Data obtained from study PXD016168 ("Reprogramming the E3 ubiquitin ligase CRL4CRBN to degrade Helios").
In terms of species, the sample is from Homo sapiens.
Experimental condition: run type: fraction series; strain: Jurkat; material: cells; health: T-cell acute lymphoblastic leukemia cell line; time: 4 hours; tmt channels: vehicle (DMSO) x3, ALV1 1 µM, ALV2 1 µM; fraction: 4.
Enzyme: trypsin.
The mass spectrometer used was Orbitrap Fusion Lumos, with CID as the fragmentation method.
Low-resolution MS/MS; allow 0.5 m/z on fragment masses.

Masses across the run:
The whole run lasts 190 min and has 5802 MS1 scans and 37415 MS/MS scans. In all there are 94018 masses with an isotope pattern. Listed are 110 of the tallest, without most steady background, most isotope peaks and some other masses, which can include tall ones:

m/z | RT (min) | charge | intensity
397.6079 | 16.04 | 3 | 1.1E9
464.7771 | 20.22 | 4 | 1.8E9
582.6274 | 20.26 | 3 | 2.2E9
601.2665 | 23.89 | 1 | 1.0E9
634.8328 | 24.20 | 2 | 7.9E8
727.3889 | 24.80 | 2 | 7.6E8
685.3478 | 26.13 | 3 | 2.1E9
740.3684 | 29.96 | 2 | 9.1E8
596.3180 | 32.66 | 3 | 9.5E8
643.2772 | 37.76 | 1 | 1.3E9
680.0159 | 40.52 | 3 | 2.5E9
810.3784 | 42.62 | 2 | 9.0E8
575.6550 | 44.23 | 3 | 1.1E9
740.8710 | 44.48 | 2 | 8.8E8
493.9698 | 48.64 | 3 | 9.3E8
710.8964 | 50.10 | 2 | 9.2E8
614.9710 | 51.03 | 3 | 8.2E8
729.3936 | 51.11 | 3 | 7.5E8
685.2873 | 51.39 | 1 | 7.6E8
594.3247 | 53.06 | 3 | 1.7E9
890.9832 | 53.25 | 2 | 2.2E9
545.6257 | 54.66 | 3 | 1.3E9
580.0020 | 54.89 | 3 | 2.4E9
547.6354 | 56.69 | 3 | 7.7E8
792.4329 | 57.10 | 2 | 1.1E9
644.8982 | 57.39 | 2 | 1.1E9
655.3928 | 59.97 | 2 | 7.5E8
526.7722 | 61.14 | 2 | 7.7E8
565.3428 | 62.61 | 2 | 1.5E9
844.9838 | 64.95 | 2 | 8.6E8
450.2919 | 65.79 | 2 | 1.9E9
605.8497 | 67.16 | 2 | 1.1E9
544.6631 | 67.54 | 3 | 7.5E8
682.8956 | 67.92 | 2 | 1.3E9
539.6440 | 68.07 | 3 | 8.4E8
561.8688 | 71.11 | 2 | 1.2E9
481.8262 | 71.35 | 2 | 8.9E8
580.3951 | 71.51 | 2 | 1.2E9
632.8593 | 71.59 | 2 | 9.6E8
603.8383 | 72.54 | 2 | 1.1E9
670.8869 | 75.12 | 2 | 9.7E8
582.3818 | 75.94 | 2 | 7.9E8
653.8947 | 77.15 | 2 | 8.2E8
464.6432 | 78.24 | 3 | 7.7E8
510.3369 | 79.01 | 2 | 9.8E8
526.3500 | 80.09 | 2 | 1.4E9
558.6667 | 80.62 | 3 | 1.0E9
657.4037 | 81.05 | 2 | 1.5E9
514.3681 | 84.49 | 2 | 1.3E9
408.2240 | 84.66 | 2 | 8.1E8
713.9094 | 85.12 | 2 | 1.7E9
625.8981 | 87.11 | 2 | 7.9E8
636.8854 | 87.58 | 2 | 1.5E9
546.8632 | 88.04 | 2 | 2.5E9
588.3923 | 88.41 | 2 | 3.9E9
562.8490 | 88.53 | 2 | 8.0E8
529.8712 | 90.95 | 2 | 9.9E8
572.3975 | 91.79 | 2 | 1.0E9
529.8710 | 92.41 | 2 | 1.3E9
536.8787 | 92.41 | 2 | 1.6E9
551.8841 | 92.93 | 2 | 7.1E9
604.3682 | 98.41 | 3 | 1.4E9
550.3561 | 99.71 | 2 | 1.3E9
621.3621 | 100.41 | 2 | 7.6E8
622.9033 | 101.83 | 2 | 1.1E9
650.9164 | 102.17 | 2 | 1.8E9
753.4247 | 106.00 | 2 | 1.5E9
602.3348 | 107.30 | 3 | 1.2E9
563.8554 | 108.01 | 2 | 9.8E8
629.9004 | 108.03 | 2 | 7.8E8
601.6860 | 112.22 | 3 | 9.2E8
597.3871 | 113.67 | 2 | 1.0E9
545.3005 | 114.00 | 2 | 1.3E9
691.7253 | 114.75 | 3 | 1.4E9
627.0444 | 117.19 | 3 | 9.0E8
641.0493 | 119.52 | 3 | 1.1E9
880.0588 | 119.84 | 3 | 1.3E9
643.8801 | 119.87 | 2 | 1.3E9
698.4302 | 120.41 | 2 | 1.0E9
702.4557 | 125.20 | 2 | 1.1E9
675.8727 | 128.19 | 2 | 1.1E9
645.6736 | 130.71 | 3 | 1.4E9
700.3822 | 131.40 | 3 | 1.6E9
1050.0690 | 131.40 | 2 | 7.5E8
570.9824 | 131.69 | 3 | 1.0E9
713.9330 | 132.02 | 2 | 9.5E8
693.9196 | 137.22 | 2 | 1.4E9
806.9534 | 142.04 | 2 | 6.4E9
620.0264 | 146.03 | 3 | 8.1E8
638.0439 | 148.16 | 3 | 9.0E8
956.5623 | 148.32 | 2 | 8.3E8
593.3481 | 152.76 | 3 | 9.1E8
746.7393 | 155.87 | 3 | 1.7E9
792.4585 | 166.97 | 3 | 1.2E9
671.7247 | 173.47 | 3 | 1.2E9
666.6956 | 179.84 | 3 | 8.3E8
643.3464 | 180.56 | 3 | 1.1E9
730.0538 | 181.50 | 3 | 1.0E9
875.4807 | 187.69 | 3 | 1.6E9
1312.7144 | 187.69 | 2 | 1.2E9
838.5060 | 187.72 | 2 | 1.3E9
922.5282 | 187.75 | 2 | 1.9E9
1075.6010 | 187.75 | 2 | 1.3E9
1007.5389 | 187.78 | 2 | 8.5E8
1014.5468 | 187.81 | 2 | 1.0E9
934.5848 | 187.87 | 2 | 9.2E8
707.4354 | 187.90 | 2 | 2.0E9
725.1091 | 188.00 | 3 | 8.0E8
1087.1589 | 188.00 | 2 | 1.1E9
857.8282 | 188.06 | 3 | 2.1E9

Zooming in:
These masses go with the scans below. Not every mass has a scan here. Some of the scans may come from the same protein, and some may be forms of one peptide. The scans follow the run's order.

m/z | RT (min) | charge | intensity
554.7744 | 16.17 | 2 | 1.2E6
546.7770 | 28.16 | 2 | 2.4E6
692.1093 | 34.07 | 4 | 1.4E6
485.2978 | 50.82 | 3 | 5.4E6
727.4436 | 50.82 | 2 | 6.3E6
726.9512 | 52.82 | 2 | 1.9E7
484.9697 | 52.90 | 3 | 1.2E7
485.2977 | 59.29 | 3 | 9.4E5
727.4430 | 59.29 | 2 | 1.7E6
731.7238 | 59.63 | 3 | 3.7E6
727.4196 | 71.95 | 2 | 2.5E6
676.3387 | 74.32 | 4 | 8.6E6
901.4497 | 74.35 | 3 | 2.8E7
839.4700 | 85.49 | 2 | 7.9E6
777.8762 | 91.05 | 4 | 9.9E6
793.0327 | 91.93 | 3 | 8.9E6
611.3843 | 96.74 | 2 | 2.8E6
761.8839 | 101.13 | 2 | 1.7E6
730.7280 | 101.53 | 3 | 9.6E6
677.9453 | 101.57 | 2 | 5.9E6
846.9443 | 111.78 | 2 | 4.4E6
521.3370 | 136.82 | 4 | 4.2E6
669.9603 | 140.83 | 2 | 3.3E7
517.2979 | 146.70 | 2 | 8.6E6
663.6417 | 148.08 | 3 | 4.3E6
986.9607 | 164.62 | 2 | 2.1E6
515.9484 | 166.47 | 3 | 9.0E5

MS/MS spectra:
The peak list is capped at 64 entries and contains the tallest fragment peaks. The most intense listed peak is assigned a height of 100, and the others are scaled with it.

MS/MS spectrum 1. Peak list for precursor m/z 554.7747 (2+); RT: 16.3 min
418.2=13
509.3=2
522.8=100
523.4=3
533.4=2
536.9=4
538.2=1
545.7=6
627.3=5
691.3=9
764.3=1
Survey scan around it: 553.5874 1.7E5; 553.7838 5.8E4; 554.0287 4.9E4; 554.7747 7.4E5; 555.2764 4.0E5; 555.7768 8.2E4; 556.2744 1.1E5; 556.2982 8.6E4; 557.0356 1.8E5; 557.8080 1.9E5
Annotation: y3 +GWR = 418.2 | b4 = 691.3 | prec-H2O^2 = 545.7
Plausible peptides:
- [TMT6plex]-M[Oxidation]AQDGWR 90%
From: Alpha-N-acetylgalactosaminidase (NAGA, P17050)

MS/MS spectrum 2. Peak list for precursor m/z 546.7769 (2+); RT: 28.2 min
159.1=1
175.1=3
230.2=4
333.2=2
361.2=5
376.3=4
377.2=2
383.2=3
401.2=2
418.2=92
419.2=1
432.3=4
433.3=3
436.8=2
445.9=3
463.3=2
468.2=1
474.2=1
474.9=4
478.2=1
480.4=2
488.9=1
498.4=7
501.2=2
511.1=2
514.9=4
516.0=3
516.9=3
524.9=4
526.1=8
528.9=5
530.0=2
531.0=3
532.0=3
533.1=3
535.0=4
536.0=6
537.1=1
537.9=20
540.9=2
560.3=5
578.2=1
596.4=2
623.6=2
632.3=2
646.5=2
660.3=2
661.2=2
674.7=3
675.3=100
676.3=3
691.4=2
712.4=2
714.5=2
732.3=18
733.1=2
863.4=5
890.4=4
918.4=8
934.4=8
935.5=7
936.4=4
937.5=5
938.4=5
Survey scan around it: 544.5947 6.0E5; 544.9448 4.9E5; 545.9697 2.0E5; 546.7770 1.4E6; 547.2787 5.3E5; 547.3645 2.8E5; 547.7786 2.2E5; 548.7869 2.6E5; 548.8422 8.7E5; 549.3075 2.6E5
Annotation: y1 +R = 175.1 | y3 +GW = 418.2 | b2 +[TMT6plex]-MA = 432.3 | b3 +Q = 560.3 | b4 +D = 675.3 | b6 +GW = 918.4 | y3-NH3 = 401.2 | a1 = 333.2 | a6 = 890.4 | y6 or b5 = 732.3 | prec-H2O^2 = 537.9 | y3 isotope = 419.2 | b4 isotope = 676.3
Plausible peptides:
- [TMT6plex]-MAQDGWR 99%
From: Alpha-N-acetylgalactosaminidase (NAGA, P17050)

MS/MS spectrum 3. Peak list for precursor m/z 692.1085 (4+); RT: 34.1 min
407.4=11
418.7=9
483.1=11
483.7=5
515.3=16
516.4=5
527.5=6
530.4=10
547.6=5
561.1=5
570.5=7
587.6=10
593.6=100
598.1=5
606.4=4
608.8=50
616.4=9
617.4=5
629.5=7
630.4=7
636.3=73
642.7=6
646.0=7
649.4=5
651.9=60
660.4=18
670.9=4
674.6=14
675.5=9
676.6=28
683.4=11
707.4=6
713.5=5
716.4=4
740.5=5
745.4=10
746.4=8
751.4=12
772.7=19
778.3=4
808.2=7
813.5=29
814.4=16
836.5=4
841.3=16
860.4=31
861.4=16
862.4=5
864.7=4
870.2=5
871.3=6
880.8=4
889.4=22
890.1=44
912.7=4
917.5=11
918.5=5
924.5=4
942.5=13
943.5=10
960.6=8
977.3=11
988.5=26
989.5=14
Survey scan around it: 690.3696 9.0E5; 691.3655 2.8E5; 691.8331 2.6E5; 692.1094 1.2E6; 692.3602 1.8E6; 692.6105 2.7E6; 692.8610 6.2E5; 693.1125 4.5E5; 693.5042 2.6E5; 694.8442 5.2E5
Annotation: y5 = 530.4 | y7 +SV = 716.4 | y8 +P = 813.5 | y8^2 = 407.4 | y9 +E = 942.5 | y12^2 +K[TMT6plex]ED = 772.7 | y16^3 = 636.3 | y17^3 +D = 674.6 | b3 +[TMT6plex]-IGN[Deamidated] = 515.3 | b4 +T = 616.4 | b5 +E = 745.4 | b6 +D = 860.4 | b7 +G = 917.5 | b8 +A = 988.5 | b13^3 = 608.8 | b14^2 +E = 977.3 | b14^3 = 651.9 | y9-H2O = 924.5 | y14^3 or y11^2 = 593.6 | y14^2 or a7 = 889.4 | b3 isotope = 516.4 | y8 isotope = 814.4 | b6 isotope = 861.4 | b7 isotope = 918.5 | y9 isotope = 943.5 | b8 isotope = 989.5
Plausible peptides:
- [TMT6plex]-IGN[Deamidated]TEDGAPHK[TMT6plex]EDEPSVGQVAR 95%
From: (E3-independent) E2 ubiquitin-conjugating enzyme (UBE2O, Q9C0C9)

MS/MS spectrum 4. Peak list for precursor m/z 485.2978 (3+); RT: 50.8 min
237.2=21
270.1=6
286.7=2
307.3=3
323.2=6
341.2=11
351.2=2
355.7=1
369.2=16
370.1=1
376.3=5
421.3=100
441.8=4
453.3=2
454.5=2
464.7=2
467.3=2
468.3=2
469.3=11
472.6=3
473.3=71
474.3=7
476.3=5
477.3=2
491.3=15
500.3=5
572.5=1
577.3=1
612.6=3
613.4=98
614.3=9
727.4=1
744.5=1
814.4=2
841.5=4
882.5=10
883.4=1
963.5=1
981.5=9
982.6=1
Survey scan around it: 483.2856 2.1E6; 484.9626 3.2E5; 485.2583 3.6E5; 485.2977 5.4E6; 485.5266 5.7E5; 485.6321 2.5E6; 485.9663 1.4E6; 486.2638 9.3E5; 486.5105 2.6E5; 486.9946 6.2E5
Annotation: y1 +K[TMT6plex] = 376.3 | y2 +P = 473.3 | y2^2 = 237.2 | y3^2 +V = 286.7 | y5 +N[Deamidated]G = 744.5 | y6 +P = 841.5 | y6^2 = 421.3 | b3 +[TMT6plex]-AQA = 500.3 | b4 +L = 613.4 | b7 +PN[Deamidated]G = 882.5 | b7^2 = 441.8 | b8 +V = 981.5 | b8^2 = 491.3 | y2 isotope = 474.3 | b4 isotope = 614.3 | b7 isotope = 883.4 | b8 isotope = 982.6
Plausible peptides:
- [TMT6plex]-AQALPN[Deamidated]GVPK[TMT6plex] 95%
From: (E3-independent) E2 ubiquitin-conjugating enzyme (UBE2O, Q9C0C9)

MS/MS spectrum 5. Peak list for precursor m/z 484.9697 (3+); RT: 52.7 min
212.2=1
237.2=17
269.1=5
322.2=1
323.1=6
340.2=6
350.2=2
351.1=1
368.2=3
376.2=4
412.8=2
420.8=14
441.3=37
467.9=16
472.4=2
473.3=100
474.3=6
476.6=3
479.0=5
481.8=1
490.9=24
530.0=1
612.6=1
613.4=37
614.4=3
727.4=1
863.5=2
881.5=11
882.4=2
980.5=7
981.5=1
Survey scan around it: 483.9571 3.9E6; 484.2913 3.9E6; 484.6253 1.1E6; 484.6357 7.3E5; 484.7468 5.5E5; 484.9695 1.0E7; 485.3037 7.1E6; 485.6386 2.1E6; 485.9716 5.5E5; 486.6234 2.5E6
Against scan 4, the neutral mass is about 0.98 Da lighter. Shared peaks include that scan's b4, b7^2, b8^2, y1, y2, y2^2 and y6^2.
Annotation: y1 +K[TMT6plex] = 376.2 | y2 +P = 473.3 | y2^2 = 237.2 | y6^2 = 420.8 | b4 = 613.4 | b7 +PNG = 881.5 | b7^2 = 441.3 | b8 +V = 980.5 | b8^2 = 490.9 | b7-H2O = 863.5 | prec-H2O^3 = 479.0 | y2 isotope = 474.3 | b4 isotope = 614.4 | b7 isotope = 882.4 | b8 isotope = 981.5
Plausible peptides:
- [TMT6plex]-AQALPNGVPK[TMT6plex] 90%
From: (E3-independent) E2 ubiquitin-conjugating enzyme (UBE2O, Q9C0C9)

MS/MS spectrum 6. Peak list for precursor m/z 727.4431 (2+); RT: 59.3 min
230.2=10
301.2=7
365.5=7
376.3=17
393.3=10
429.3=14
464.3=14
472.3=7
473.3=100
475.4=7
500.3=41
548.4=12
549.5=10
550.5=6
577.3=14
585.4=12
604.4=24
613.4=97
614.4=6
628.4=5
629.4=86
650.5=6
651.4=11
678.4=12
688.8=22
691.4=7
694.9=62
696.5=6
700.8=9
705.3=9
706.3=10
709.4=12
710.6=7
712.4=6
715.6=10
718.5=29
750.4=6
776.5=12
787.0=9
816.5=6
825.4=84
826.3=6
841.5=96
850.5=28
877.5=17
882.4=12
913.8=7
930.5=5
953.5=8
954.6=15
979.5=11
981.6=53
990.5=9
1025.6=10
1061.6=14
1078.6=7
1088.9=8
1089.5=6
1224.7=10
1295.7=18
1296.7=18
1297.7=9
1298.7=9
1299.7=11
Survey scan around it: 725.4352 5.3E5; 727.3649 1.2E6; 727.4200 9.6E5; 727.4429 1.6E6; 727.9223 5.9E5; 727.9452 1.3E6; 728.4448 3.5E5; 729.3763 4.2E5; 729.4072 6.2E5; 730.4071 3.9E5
The same neutral mass as scan 4, at another charge, but 8 min later. The peaks in common include scan 4's b3, b4, b7, b8, y1, y2 and y6.
Annotation: y1 +K[TMT6plex] = 376.3 | y2 +P = 473.3 | y4 +GV = 629.4 | y6 +PN[Deamidated] = 841.5 | y7 +L = 954.6 | y8 +A = 1025.6 | y9^2 +Q = 577.3 | b1 +[TMT6plex]-A = 301.2 | b2 +Q = 429.3 | b3 +A = 500.3 | b4 +L = 613.4 | b6 +PN[Deamidated] = 825.4 | b7 +G = 882.4 | b8 +V = 981.6 | b9 +P = 1078.6 | b9-NH3 = 1061.6 | a3 = 472.3 | a4 = 585.4 | a8 = 953.5 | prec-H2O^2 = 718.5 | b4 isotope = 614.4 | b6 isotope = 826.3
Plausible peptides:
- [TMT6plex]-AQALPN[Deamidated]GVPK[TMT6plex] 99%
From: (E3-independent) E2 ubiquitin-conjugating enzyme (UBE2O, Q9C0C9)

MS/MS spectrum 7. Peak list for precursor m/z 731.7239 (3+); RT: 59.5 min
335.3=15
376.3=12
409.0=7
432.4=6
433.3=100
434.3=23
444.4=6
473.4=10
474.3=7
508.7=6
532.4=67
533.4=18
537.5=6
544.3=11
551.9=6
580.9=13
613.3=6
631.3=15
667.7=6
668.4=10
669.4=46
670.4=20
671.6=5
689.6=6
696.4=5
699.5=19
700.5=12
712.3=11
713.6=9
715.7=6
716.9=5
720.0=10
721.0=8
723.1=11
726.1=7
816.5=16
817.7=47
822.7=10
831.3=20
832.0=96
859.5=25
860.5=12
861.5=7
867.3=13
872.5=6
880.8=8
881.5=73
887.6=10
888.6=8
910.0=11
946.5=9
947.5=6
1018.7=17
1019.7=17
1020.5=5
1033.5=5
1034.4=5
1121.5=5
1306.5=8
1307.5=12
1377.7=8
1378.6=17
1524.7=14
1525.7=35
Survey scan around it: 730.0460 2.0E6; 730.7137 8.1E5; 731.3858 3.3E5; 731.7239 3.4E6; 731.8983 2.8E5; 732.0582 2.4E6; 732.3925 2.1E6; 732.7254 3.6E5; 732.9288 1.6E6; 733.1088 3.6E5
Annotation: y1 +K[TMT6plex] = 376.3 | y2 +G = 433.3 | y3 +V = 532.4 | y4 +H = 669.4 | y4^2 = 335.3 | y5 +F = 816.5 | y5^2 = 409.0 | y6 +A = 887.6 | y6^2 = 444.4 | y8^2 +GE = 537.5 | y9^2 +S = 580.9 | b3 +[TMT6plex]-SGV = 473.4 | b4 +A = 544.3 | b5 +S = 631.3 | b7 +VE = 859.5 | b8 +S = 946.5 | b9 +S = 1033.5 | b12 +SGE = 1306.5 | b13 +A = 1377.7 | b13^2 = 689.6 | b14 +F = 1524.7 | b15^2 +H = 831.3 | b16^2 +V = 880.8 | b5-H2O = 613.3 | b6-H2O = 712.3 | b10-H2O^2 = 551.9 | prec-H2O^3 = 726.1 | y2 isotope = 434.3 | y3 isotope = 533.4 | y4 isotope = 670.4 | b7 isotope = 860.5 | b8 isotope = 947.5
Plausible peptides:
- [TMT6plex]-SGVASVESSSGEAFHVGK[TMT6plex] 99%
From: Alpha-2-HS-glycoprotein (AHSG, P12763, Bos taurus), a common contaminant

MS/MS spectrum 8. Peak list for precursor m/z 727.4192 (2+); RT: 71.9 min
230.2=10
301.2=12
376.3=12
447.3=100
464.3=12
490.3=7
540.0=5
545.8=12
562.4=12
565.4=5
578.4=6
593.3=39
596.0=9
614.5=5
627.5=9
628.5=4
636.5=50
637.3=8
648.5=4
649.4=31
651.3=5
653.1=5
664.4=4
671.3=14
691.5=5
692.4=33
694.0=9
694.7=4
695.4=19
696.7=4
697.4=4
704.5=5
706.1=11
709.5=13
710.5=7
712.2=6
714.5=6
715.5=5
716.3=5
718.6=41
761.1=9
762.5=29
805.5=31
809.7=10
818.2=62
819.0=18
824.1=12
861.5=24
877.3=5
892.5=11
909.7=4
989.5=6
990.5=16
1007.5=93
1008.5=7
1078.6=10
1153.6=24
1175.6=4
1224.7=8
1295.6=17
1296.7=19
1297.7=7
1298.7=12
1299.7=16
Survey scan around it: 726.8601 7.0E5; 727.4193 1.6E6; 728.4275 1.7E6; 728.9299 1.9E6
Annotation: y1 +K[TMT6plex] = 376.3 | y2 +A = 447.3 | y3 +D = 562.4 | y4 +S = 649.4 | y5 +L = 762.5 | y6 +V = 861.5 | y7 +E = 990.5 | y8 +Y = 1153.6 | b1 +[TMT6plex]-A = 301.2 | b2 +Y = 464.3 | b3 +E = 593.3 | b4 +V = 692.4 | b5 +L = 805.5 | b6 +S = 892.5 | b7 +D = 1007.5 | b8 +A = 1078.6 | b7-H2O = 989.5 | a3 = 565.4 | a4 = 664.4 | prec-H2O^2 = 718.6 | b7 isotope = 1008.5
Plausible peptides:
- [TMT6plex]-AYEVLSDAK[TMT6plex] 99%
From: DnaJ homolog subfamily A member 1 (DNAJA1, P31689) (or a close relative)

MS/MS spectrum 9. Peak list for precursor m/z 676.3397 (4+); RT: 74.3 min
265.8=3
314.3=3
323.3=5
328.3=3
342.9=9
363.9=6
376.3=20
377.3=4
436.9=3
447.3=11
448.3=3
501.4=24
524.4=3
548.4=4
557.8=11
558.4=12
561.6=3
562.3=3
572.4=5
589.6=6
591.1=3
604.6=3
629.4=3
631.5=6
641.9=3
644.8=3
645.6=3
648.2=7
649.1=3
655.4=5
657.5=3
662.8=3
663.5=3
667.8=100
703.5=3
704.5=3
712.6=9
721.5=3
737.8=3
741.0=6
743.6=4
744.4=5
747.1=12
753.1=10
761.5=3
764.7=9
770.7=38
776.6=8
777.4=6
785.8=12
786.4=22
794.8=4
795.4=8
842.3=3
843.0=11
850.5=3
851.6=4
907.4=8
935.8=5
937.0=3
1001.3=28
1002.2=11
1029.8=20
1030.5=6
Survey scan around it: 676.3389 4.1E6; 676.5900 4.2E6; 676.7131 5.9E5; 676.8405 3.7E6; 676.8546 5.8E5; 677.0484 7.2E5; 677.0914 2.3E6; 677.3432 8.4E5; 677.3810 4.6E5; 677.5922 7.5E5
Annotation: y1 +K[TMT6plex] = 376.3 | y2 +A = 447.3 | y3 +T = 548.4 | y10^2 = 657.5 | y11^2 +Q = 721.5 | y13^2 +IF = 851.6 | b3 +[TMT6plex]-DQV = 572.4 | b7^2 = 501.4 | b8^2 +I = 557.8 | b11^2 +FQD = 753.1 | b16^2 = 1029.8 | y11-H2O^2 = 712.6 | y12-H2O^2 = 785.8 | b15^2 or b7 = 1001.3 | y1 isotope = 377.3 | y2 isotope = 448.3
Plausible peptides:
- [TMT6plex]-DQVTAQEIFQDN[Deamidated]HEDGPTAK[TMT6plex] 90%
- [TMT6plex]-DQVTAQEIFQ[Deamidated]DNHEDGPTAK[TMT6plex] 5%
Positional isomers that this scan does not fully resolve.
From: X-ray repair cross-complementing protein 5 (XRCC5, P13010)

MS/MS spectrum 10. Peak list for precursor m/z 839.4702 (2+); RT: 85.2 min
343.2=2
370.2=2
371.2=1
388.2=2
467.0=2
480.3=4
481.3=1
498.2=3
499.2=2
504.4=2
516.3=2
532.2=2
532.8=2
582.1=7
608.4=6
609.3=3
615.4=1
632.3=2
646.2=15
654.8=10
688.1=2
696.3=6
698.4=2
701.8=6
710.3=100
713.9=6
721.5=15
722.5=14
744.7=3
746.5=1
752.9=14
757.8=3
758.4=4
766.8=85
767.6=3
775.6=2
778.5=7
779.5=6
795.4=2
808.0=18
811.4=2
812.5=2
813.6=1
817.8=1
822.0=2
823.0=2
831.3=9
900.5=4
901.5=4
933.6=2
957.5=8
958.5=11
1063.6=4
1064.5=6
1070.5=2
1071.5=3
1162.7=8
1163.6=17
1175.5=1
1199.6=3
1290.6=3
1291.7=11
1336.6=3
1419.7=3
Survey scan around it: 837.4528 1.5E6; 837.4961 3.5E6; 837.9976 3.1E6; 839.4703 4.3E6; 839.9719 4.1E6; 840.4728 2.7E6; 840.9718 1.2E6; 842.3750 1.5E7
Annotation: y4 = 516.3 | y5 +V = 615.4 | y8 +PGM = 900.5 | y9 +G = 957.5 | b1 +[TMT6plex]-I = 343.2 | b2 +H = 480.3 | b3 +Q = 608.4 | b4 +I = 721.5 | b5 +G = 778.5 | b8 +PGM = 1063.6 | b9 +V = 1162.7 | b10 +Q = 1290.6 | b10^2 = 646.2 | b11^2 +Q = 710.3 | b12^2 +I = 766.8 | y3-H2O = 370.2 | y4-H2O = 498.2 | prec-NH3^2 = 831.3 | b2 isotope = 481.3 | b3 isotope = 609.3
Plausible peptides:
- [TMT6plex]-IHQIGPGMVQQIQ 99%
From: DnaJ homolog subfamily A member 1 (DNAJA1, P31689)

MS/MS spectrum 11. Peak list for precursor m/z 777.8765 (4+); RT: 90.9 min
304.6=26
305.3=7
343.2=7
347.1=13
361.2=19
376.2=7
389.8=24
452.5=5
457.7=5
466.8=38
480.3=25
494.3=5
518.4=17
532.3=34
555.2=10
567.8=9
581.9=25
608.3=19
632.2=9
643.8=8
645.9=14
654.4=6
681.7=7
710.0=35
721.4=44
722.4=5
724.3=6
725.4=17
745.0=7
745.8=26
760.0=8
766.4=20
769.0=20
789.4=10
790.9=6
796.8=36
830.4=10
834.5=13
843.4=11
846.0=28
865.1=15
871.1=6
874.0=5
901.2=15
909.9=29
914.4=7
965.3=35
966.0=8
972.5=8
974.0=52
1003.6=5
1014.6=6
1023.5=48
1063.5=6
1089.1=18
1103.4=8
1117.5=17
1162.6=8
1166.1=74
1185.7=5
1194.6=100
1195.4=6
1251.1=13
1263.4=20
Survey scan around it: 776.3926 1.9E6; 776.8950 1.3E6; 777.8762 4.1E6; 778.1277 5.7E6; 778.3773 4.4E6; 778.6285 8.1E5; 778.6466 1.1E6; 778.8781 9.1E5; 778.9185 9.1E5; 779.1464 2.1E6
Compared with scan 10, this peptide measures about 1430.55 Da heavier. Shared peaks include that scan's b2, b3, b4, b8, b9, b10^2, b11^2 and b12^2.
Annotation: y3 +GER = 361.2 | y5 +GH = 555.2 | y7 +C[Carbamidomethyl]Q = 843.4 | y8 +E = 972.5 | y9 +M = 1103.4 | y10 +C[Carbamidomethyl] = 1263.4 | y10^2 = 632.2 | y11^2 +V = 681.7 | y12^2 +S = 725.4 | y13^2 +Q = 789.4 | y14^2 +I = 846.0 | y15^2 +Q = 909.9 | y16^2 +Q = 974.0 | y17^2 +V = 1023.5 | y18^2 +M = 1089.1 | y19^2 +G = 1117.5 | y20^2 +P = 1166.1 | y21^2 +G = 1194.6 | y21^3 = 796.8 | y22^2 +I = 1251.1 | y22^3 = 834.5 | b2 +[TMT6plex]-IH = 480.3 | b3 +Q = 608.3 | b3^2 = 304.6 | b4 +I = 721.4 | b5^2 +G = 389.8 | b7^2 +PG = 466.8 | b8 +M = 1063.5 | b8^2 = 532.3 | b9 +V = 1162.6 | b9^2 = 581.9 | b10^2 +Q = 645.9 | b11^2 +Q = 710.0 | b12^2 +I = 766.4 | b13^2 +Q = 830.4 | b14^2 +S = 874.0 | b16^2 +VC[Carbamidomethyl] = 1003.6 | b14-H2O^2 = 865.1 | b4 isotope = 722.4
Plausible peptides:
- [TMT6plex]-IHQIGPGMVQQIQSVC[Carbamidomethyl]MEC[Carbamidomethyl]QGHGER 99%
From: DnaJ homolog subfamily A member 1 (DNAJA1, P31689)

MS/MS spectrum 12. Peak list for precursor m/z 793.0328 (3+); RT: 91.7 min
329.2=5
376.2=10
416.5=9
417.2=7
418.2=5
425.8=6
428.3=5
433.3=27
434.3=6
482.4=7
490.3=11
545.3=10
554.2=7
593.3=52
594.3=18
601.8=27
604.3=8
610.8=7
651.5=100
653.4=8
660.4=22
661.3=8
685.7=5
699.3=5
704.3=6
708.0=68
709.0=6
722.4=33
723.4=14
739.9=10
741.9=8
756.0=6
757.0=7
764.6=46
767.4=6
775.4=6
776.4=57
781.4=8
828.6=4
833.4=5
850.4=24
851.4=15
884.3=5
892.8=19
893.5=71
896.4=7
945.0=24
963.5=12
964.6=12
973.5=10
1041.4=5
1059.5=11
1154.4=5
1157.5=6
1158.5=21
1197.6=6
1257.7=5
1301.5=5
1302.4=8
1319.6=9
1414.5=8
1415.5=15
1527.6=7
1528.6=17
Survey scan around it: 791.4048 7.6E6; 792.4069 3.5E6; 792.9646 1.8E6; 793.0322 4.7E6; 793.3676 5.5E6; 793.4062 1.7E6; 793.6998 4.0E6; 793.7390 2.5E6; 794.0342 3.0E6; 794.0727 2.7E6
Annotation: y1 +K[TMT6plex] = 376.2 | y2 +G = 433.3 | y3 +C[Carbamidomethyl] = 593.3 | y4 +E = 722.4 | y5 +Q = 850.4 | y5^2 = 425.8 | y6 +L = 963.5 | y6^2 = 482.4 | b7 = 1154.4 | b8 +F = 1301.5 | b8^2 = 651.5 | b9 +L = 1414.5 | b9^2 = 708.0 | b10 +L = 1527.6 | b10^2 = 764.6 | b12^2 +QE = 892.8 | y4-H2O = 704.3 | y5-NH3 = 833.4 | y7-NH3 = 1059.5 | y9-H2O^2 = 660.4 | y2 isotope = 434.3 | y3 isotope = 594.3 | y4 isotope = 723.4 | y5 isotope = 851.4
Plausible peptides:
- [TMT6plex]-C[Carbamidomethyl]NC[Carbamidomethyl]DC[Carbamidomethyl]TNFLLQEC[Carbamidomethyl]GK[TMT6plex] 99%
From: Mediator of RNA polymerase II transcription subunit 24 (MED24, O75448)

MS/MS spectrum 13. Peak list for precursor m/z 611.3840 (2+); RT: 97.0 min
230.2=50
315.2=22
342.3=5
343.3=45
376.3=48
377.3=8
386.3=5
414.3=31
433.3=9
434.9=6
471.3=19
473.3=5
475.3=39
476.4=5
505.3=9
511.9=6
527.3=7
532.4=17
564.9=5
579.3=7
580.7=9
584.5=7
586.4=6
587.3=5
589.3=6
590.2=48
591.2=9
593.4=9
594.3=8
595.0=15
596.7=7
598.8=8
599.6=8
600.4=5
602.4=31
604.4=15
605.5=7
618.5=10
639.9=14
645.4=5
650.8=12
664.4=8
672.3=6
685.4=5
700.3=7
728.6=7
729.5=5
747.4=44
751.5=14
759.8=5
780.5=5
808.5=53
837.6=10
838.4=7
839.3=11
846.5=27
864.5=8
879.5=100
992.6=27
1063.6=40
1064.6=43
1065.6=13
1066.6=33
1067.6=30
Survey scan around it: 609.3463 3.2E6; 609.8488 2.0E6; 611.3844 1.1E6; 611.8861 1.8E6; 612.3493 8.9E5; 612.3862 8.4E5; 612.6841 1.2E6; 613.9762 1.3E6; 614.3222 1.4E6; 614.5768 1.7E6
Annotation: y1 +K[TMT6plex] = 376.3 | y2 +V = 475.3 | y3 +E = 604.4 | y4 +F = 751.5 | y5 +G = 808.5 | y6 +A = 879.5 | b1 +[TMT6plex]-I = 343.3 | b2 +A = 414.3 | b3 +G = 471.3 | b4 +F = 618.5 | b5 +E = 747.4 | b6 +V = 846.5 | y3-H2O = 586.4 | a1 = 315.2 | a2 = 386.3 | prec-H2O^2 = 602.4 | y1 isotope = 377.3 | y2 isotope = 476.4 | y3 isotope = 605.5
Plausible peptides:
- [TMT6plex]-IAGFEVK[TMT6plex] 99%
From: F-box only protein 11 (FBXO11, Q86XK2)

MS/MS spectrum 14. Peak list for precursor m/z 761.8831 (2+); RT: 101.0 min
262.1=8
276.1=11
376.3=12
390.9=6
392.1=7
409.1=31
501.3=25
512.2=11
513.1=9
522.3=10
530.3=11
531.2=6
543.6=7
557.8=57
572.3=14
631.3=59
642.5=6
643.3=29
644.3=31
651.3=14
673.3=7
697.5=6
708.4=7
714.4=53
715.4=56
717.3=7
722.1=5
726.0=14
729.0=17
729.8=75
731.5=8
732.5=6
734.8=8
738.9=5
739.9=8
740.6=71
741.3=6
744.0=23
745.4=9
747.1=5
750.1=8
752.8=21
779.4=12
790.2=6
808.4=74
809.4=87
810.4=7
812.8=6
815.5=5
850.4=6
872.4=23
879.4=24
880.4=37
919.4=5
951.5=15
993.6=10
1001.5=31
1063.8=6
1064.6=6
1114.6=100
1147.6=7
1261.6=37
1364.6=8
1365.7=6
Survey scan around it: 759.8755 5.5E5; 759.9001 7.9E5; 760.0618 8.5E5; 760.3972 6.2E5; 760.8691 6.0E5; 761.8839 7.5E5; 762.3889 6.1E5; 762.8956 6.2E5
Annotation: y2 +QD = 262.1 | y3 +F = 409.1 | y4 +I = 522.3 | y5 +E = 651.3 | y6 +Q = 779.4 | y7 +A = 850.4 | y8 +T = 951.5 | b3 +[TMT6plex]-DQV = 572.3 | b4 +T = 673.3 | b6 +AQ = 872.4 | b7 +E = 1001.5 | b8 +I = 1114.6 | b9 +F = 1261.6 | y3-NH3 = 392.1 | prec-H2O^2 = 752.8
Plausible peptides:
- [TMT6plex]-DQVTAQEIFQD 99%
From: X-ray repair cross-complementing protein 5 (XRCC5, P13010)

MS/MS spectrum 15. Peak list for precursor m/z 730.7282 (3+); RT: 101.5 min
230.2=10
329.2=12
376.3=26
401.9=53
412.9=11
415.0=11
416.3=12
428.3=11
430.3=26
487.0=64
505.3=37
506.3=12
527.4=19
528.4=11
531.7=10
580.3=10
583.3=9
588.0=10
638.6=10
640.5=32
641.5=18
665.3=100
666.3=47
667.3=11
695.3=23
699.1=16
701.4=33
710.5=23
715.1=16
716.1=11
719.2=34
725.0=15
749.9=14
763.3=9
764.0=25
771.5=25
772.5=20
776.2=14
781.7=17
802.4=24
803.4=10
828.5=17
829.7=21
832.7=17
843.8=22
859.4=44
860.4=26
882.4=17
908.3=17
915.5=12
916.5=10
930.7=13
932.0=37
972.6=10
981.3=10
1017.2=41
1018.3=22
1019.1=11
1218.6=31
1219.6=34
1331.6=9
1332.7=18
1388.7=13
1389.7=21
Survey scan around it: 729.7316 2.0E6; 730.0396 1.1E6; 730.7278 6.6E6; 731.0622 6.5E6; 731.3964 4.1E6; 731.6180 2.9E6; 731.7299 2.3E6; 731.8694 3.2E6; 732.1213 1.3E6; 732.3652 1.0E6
Annotation: y1 +K[TMT6plex] = 376.3 | y2 +E = 505.3 | y3 +C[Carbamidomethyl] = 665.3 | y4 +H = 802.4 | y4^2 = 401.9 | y5 +G = 859.4 | y5^2 = 430.3 | y6 +L = 972.6 | y6^2 = 487.0 | y8^2 +SD = 588.0 | y9^2 +T = 638.6 | y11^2 +GS = 710.5 | y12^2 +M = 776.2 | y13^2 +L = 832.7 | y14^2 +V = 882.4 | b1 +[TMT6plex]-V = 329.2 | b2 +V = 428.3 | b3 +V = 527.4 | b4 +L = 640.5 | b5 +M = 771.5 | b6 +G = 828.5 | b7 +S = 915.5 | b10 +TSD = 1218.6 | b11 +L = 1331.6 | b12 +G = 1388.7 | b13^2 +H = 763.3 | y11-H2O^2 = 701.4 | prec-H2O^3 = 725.0 | y2 isotope = 506.3 | y4 isotope = 803.4 | y5 isotope = 860.4
Plausible peptides:
- [TMT6plex]-VVVLMGSTSDLGHC[Carbamidomethyl]EK[TMT6plex] 99%
From: Bifunctional phosphoribosylaminoimidazole carboxylase/phosphoribosylaminoimidazole succinocarboxamide synthetase (PAICS, P22234)

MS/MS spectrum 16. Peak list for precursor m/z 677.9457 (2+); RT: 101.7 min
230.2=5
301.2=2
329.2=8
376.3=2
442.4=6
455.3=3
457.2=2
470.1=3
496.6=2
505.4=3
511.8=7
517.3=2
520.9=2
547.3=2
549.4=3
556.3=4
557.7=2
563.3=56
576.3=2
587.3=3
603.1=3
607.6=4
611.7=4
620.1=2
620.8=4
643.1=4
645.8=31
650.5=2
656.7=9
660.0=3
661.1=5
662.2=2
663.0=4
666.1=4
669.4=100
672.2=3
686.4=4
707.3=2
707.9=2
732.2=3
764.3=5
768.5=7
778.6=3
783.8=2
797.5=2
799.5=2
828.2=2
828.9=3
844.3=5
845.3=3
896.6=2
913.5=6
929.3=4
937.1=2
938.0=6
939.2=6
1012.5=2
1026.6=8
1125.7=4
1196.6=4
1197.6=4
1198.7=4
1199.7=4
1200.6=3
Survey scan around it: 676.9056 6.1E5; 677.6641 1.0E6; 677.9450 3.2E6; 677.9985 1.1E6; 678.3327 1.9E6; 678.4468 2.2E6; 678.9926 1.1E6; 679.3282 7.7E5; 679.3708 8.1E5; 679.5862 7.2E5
Annotation: y3 +K[TMT6plex]PN = 587.3 | y4 +V = 686.4 | y5 +I = 799.5 | y6 +N = 913.5 | y7 +L = 1026.6 | b1 +[TMT6plex]-V = 329.2 | b2 +L = 442.4 | b3 +N = 556.3 | b5 +IV = 768.5 | b6 +K[TMT6plex] = 1125.7 | b6^2 = 563.3 | y6-NH3 = 896.6 | a1 = 301.2
Plausible peptides:
- [TMT6plex]-VLNIVK[TMT6plex]PN 99%
From: Phosphatidate cytidylyltransferase, mitochondrial (TAMM41, Q96BW9)

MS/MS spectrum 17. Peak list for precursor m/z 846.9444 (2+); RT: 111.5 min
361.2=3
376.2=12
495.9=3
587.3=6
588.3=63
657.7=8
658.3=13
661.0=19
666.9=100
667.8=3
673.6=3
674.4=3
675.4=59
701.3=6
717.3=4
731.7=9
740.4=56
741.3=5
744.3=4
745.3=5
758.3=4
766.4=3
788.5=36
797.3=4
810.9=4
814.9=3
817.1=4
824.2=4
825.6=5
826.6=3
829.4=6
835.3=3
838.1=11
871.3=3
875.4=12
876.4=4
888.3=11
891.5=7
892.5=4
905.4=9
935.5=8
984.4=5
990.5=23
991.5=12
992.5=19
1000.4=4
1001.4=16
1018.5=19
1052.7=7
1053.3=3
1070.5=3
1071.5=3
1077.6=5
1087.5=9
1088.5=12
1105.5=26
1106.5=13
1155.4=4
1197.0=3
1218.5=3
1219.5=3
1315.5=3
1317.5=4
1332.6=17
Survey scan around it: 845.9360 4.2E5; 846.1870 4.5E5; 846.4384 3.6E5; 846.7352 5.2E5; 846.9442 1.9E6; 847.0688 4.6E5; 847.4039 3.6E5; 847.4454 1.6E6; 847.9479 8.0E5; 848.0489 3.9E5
Annotation: y1 +K[TMT6plex] = 376.2 | y3 +PD = 588.3 | y4 +S = 675.4 | y5 +L = 788.5 | y6 +F = 935.5 | y7 +G = 992.5 | y10 +PEN = 1332.6 | y10^2 = 666.9 | b3 +VNF = 361.2 | b5 +PE = 587.3 | b6 +N = 701.3 | b7 +G = 758.3 | b8 +F = 905.4 | b9 +L = 1018.5 | b10 +S = 1105.5 | b12 +PD = 1317.5 | y4-NH3 = 658.3 | b8-NH3 = 888.3 | b9-NH3 = 1001.4 | b10-H2O = 1087.5 | b10-NH3 = 1088.5 | a9 = 990.5 | a10 = 1077.6 | y11^2 or b7-H2O = 740.4 | prec-H2O^2 = 838.1
Plausible peptides:
- VNFPENGFLSPDK[TMT6plex] 99%
From: DnaJ homolog subfamily A member 1 (DNAJA1, P31689)

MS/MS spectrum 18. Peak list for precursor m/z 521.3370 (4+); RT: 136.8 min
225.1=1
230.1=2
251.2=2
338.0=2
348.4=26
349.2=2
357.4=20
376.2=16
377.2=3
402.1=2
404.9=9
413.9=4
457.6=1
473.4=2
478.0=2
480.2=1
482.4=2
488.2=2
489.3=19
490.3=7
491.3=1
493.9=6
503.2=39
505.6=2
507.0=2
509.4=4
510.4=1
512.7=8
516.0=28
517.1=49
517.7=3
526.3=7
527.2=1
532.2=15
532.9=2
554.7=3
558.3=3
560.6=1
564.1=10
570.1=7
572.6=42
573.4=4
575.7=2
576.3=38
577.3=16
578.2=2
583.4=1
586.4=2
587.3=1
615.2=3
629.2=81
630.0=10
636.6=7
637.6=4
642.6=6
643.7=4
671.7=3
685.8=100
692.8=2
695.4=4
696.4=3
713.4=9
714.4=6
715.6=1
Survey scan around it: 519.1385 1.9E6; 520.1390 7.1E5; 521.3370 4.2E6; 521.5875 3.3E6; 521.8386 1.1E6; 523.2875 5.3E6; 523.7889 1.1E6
Annotation: y1 +K[TMT6plex] = 376.2 | y2 +L = 489.3 | y3 +S = 576.3 | y4 +H = 713.4 | y4^2 = 357.4 | b5^2 = 516.0 | b6^2 +I = 572.6 | b7^2 +I = 629.2 | b8^2 +I = 685.8 | b9^3 +H = 503.2 | b10^3 +S = 532.2 | y4-H2O = 695.4 | prec-H2O^4 = 517.1 | y1 isotope = 377.2 | y2 isotope = 490.3 | y3 isotope = 577.3 | y4 isotope = 714.4
Plausible peptides:
- [TMT6plex]-K[TMT6plex]SQLDIIIHSLK[TMT6plex] 99%
From: X-ray repair cross-complementing protein 5 (XRCC5, P13010)

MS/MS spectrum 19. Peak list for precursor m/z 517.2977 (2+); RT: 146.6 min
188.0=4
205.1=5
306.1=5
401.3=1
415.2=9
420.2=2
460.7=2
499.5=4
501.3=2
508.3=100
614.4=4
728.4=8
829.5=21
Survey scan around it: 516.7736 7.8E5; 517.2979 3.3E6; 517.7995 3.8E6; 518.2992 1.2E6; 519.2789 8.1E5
Annotation: y1 +W = 205.1 | y2 +T = 306.1 | y3 +N = 420.2 | b3 +[TMT6plex]-ASI = 501.3 | b4 +L = 614.4 | b5 +N = 728.4 | b6 +T = 829.5 | y1-NH3 = 188.0 | prec-H2O^2 = 508.3
Plausible peptides:
- [TMT6plex]-ASILNTW 99%
From: Bifunctional phosphoribosylaminoimidazole carboxylase/phosphoribosylaminoimidazole succinocarboxamide synthetase (PAICS, P22234)

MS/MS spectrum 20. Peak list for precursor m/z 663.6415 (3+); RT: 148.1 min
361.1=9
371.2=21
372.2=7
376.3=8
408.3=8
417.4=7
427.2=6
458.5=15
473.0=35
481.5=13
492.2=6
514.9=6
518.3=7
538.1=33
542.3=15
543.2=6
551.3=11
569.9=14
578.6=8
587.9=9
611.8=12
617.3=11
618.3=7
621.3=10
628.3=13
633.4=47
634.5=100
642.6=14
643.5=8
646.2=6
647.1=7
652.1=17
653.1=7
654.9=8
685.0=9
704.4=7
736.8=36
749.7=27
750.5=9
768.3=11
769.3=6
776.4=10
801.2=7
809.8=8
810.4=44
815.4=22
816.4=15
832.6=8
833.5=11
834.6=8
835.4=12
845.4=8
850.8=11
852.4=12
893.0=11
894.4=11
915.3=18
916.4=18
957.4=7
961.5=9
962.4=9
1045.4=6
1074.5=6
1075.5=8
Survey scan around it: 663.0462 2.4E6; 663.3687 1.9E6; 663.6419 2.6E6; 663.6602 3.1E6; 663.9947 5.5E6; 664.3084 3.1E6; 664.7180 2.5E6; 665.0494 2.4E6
Annotation: y3 +ADR = 361.1 | y4 +M = 492.2 | y5 +E = 621.3 | y6 +M[Oxidation] = 768.3 | y7 +F = 915.3 | y7^2 = 458.5 | y8^2 +L = 514.9 | b3 +[TMT6plex]-NC[Carbamidomethyl]I = 617.3 | b4 +S = 704.4 | b5 +E = 833.5 | b6 +Q = 961.5 | b7 +L = 1074.5 | b7^2 = 538.1 | b9^2 +FM[Oxidation] = 685.0 | b10^2 +E = 749.7 | b12^2 +MA = 850.8 | y9-H2O^2 = 569.9 | y10-H2O^2 = 634.5 | y6 isotope = 769.3
Plausible peptides:
- [TMT6plex]-NC[Carbamidomethyl]ISEQLFM[Oxidation]EMADR 99%
From: Alpha-N-acetylgalactosaminidase (NAGA, P17050)

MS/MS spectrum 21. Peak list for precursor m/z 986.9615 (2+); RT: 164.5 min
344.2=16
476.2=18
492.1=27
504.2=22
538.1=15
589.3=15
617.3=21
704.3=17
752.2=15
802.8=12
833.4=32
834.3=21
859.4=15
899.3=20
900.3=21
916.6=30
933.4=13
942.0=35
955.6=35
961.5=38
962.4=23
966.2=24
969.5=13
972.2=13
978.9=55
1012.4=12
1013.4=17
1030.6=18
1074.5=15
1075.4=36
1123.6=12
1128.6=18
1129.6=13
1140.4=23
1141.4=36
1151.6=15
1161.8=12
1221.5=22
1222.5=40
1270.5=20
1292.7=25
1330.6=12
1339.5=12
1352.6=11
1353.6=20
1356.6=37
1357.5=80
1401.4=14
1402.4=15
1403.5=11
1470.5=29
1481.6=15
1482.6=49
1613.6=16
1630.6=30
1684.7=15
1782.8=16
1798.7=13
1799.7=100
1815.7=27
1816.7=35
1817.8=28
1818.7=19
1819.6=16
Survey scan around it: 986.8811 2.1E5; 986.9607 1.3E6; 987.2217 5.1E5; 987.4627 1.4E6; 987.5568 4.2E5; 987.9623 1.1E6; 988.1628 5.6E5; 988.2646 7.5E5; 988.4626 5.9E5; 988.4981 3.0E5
Compared with scan 20, this peptide measures about 15.99 Da lighter. Recurring here: that scan's b3, b4, b5, b6, b7 and y4. Shifted by that mass: scan 20's y6 to 752.2, y7 to 899.3.
Annotation: y4 = 492.1 | y6 +ME = 752.2 | y7 +F = 899.3 | y8 +L = 1012.4 | y9 +Q = 1140.4 | y11 +SE = 1356.6 | b1 +[TMT6plex]-N = 344.2 | b2 +C[Carbamidomethyl] = 504.2 | b3 +I = 617.3 | b4 +S = 704.3 | b5 +E = 833.4 | b6 +Q = 961.5 | b7 +L = 1074.5 | b8 +F = 1221.5 | b9 +M = 1352.6 | b10 +E = 1481.6 | b13 +MAD = 1798.7 | y11-NH3 = 1339.5 | a2 = 476.2 | a3 = 589.3 | a6 = 933.4 | prec-NH3^2 = 978.9 | b5 isotope = 834.3 | b6 isotope = 962.4
Plausible peptides:
- [TMT6plex]-NC[Carbamidomethyl]ISEQLFMEMADR 99%
From: Alpha-N-acetylgalactosaminidase (NAGA, P17050)

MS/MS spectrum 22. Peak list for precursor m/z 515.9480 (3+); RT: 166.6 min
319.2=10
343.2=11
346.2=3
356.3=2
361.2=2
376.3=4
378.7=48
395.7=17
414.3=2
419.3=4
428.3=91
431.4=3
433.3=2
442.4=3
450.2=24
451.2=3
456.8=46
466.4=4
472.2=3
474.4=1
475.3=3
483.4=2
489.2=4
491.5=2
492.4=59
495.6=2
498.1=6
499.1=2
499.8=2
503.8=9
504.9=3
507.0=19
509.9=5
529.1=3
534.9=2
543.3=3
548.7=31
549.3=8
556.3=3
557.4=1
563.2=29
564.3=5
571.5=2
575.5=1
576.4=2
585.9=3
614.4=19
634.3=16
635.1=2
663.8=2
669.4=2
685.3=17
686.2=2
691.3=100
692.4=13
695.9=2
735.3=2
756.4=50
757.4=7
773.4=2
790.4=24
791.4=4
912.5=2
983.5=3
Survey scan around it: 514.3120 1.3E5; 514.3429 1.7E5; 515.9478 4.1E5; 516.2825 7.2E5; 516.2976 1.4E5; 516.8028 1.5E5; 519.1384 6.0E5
Annotation: y2 +YH = 319.2 | y3 +M = 450.2 | y4 +L = 563.2 | y5 +A = 634.3 | y6 +G = 691.3 | y6^2 = 346.2 | y7 +V = 790.4 | y7^2 = 395.7 | y8^2 +A = 431.4 | b2 +[TMT6plex]-VL = 442.4 | b3 +N = 556.3 | b4 +E = 685.3 | b4^2 = 343.2 | b5 +A = 756.4 | b5^2 = 378.7 | b6^2 +V = 428.3 | b7 +G = 912.5 | b7^2 = 456.8 | b8 +A = 983.5 | b8^2 = 492.4 | b9^2 +L = 548.7 | b10^2 +M = 614.4 | b11^2 +Y = 695.9 | y3 isotope = 451.2 | b3 isotope = 557.4 | y4 isotope = 564.3 | y5 isotope = 635.1 | b4 isotope = 686.2 | y6 isotope = 692.4 | b5 isotope = 757.4 | y7 isotope = 791.4
Plausible peptides:
- [TMT6plex]-VLNEAVGALMYH 99%
From: C-terminal-binding protein 1 (CTBP1, Q13363)

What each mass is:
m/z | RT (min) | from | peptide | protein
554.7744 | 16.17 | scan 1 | [TMT6plex]-M[Oxidation]AQDGWR | NAGA
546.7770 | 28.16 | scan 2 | [TMT6plex]-MAQDGWR | NAGA
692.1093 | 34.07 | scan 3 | [TMT6plex]-IGN[Deamidated]TEDGAPHK[TMT6plex]EDEPSVGQVAR | UBE2O
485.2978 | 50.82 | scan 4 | [TMT6plex]-AQALPN[Deamidated]GVPK[TMT6plex] | UBE2O
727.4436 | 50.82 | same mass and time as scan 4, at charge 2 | [TMT6plex]-AQALPN[Deamidated]GVPK[TMT6plex] | UBE2O
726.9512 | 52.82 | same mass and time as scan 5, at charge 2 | [TMT6plex]-AQALPNGVPK[TMT6plex] | UBE2O
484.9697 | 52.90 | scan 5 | [TMT6plex]-AQALPNGVPK[TMT6plex] | UBE2O
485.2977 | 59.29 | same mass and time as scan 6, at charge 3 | [TMT6plex]-AQALPN[Deamidated]GVPK[TMT6plex] | UBE2O
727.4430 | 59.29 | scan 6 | [TMT6plex]-AQALPN[Deamidated]GVPK[TMT6plex] | UBE2O
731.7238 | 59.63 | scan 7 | [TMT6plex]-SGVASVESSSGEAFHVGK[TMT6plex] | AHSG of Bos taurus, a contaminant
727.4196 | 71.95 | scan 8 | [TMT6plex]-AYEVLSDAK[TMT6plex] | DNAJA1 (or a close relative)
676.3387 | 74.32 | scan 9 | [TMT6plex]-DQVTAQEIFQDN[Deamidated]HEDGPTAK[TMT6plex] (site uncertain) | XRCC5
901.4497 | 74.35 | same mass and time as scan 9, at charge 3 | [TMT6plex]-DQVTAQEIFQDN[Deamidated]HEDGPTAK[TMT6plex] (site uncertain) | XRCC5
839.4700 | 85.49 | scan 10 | [TMT6plex]-IHQIGPGMVQQIQ | DNAJA1
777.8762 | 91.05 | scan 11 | [TMT6plex]-IHQIGPGMVQQIQSVC[Carbamidomethyl]MEC[Carbamidomethyl]QGHGER | DNAJA1
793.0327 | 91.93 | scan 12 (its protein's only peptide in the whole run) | [TMT6plex]-C[Carbamidomethyl]NC[Carbamidomethyl]DC[Carbamidomethyl]TNFLLQEC[Carbamidomethyl]GK[TMT6plex] | MED24 (rests on one peptide)
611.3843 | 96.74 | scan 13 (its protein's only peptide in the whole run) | [TMT6plex]-IAGFEVK[TMT6plex] | FBXO11 (rests on one peptide)
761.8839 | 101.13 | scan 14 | [TMT6plex]-DQVTAQEIFQD | XRCC5
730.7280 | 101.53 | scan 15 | [TMT6plex]-VVVLMGSTSDLGHC[Carbamidomethyl]EK[TMT6plex] | PAICS
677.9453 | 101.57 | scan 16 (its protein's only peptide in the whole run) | [TMT6plex]-VLNIVK[TMT6plex]PN | TAMM41 (rests on one peptide)
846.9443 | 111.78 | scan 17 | VNFPENGFLSPDK[TMT6plex] | DNAJA1
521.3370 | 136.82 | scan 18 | [TMT6plex]-K[TMT6plex]SQLDIIIHSLK[TMT6plex] | XRCC5
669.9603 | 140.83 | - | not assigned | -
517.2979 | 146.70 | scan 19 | [TMT6plex]-ASILNTW | PAICS
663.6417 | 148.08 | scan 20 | [TMT6plex]-NC[Carbamidomethyl]ISEQLFM[Oxidation]EMADR | NAGA
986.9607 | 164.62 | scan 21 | [TMT6plex]-NC[Carbamidomethyl]ISEQLFMEMADR | NAGA
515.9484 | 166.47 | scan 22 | [TMT6plex]-VLNEAVGALMYH | CTBP1

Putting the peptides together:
- Scans 1, 2, 20 and 21: 2 peptides of Alpha-N-acetylgalactosaminidase (NAGA, P17050). These scans cover residues 48-68 of its 411 residues.
- Scans 3, 4, 5 and 6: 2 peptides of (E3-independent) E2 ubiquitin-conjugating enzyme (UBE2O, Q9C0C9). These scans cover residues 662-683 and 1155-1164 of its 1292 residues.
- Scans 8, 10, 11 and 17: 4 peptides of DnaJ homolog subfamily A member 1 (DNAJA1, P31689). These scans cover residues 51-59, 162-186 and 326-338 of its 397 residues. 1 of the peptides could also come from a close relative.
- Scans 9, 14 and 18: 3 peptides of X-ray repair cross-complementing protein 5 (XRCC5, P13010). These scans cover residues 144-155 and 546-565 of its 732 residues.
- Scans 15 and 19: 2 peptides of Bifunctional phosphoribosylaminoimidazole carboxylase/phosphoribosylaminoimidazole succinocarboxamide synthetase (PAICS, P22234). These scans cover residues 268-283 and 404-410 of its 425 residues.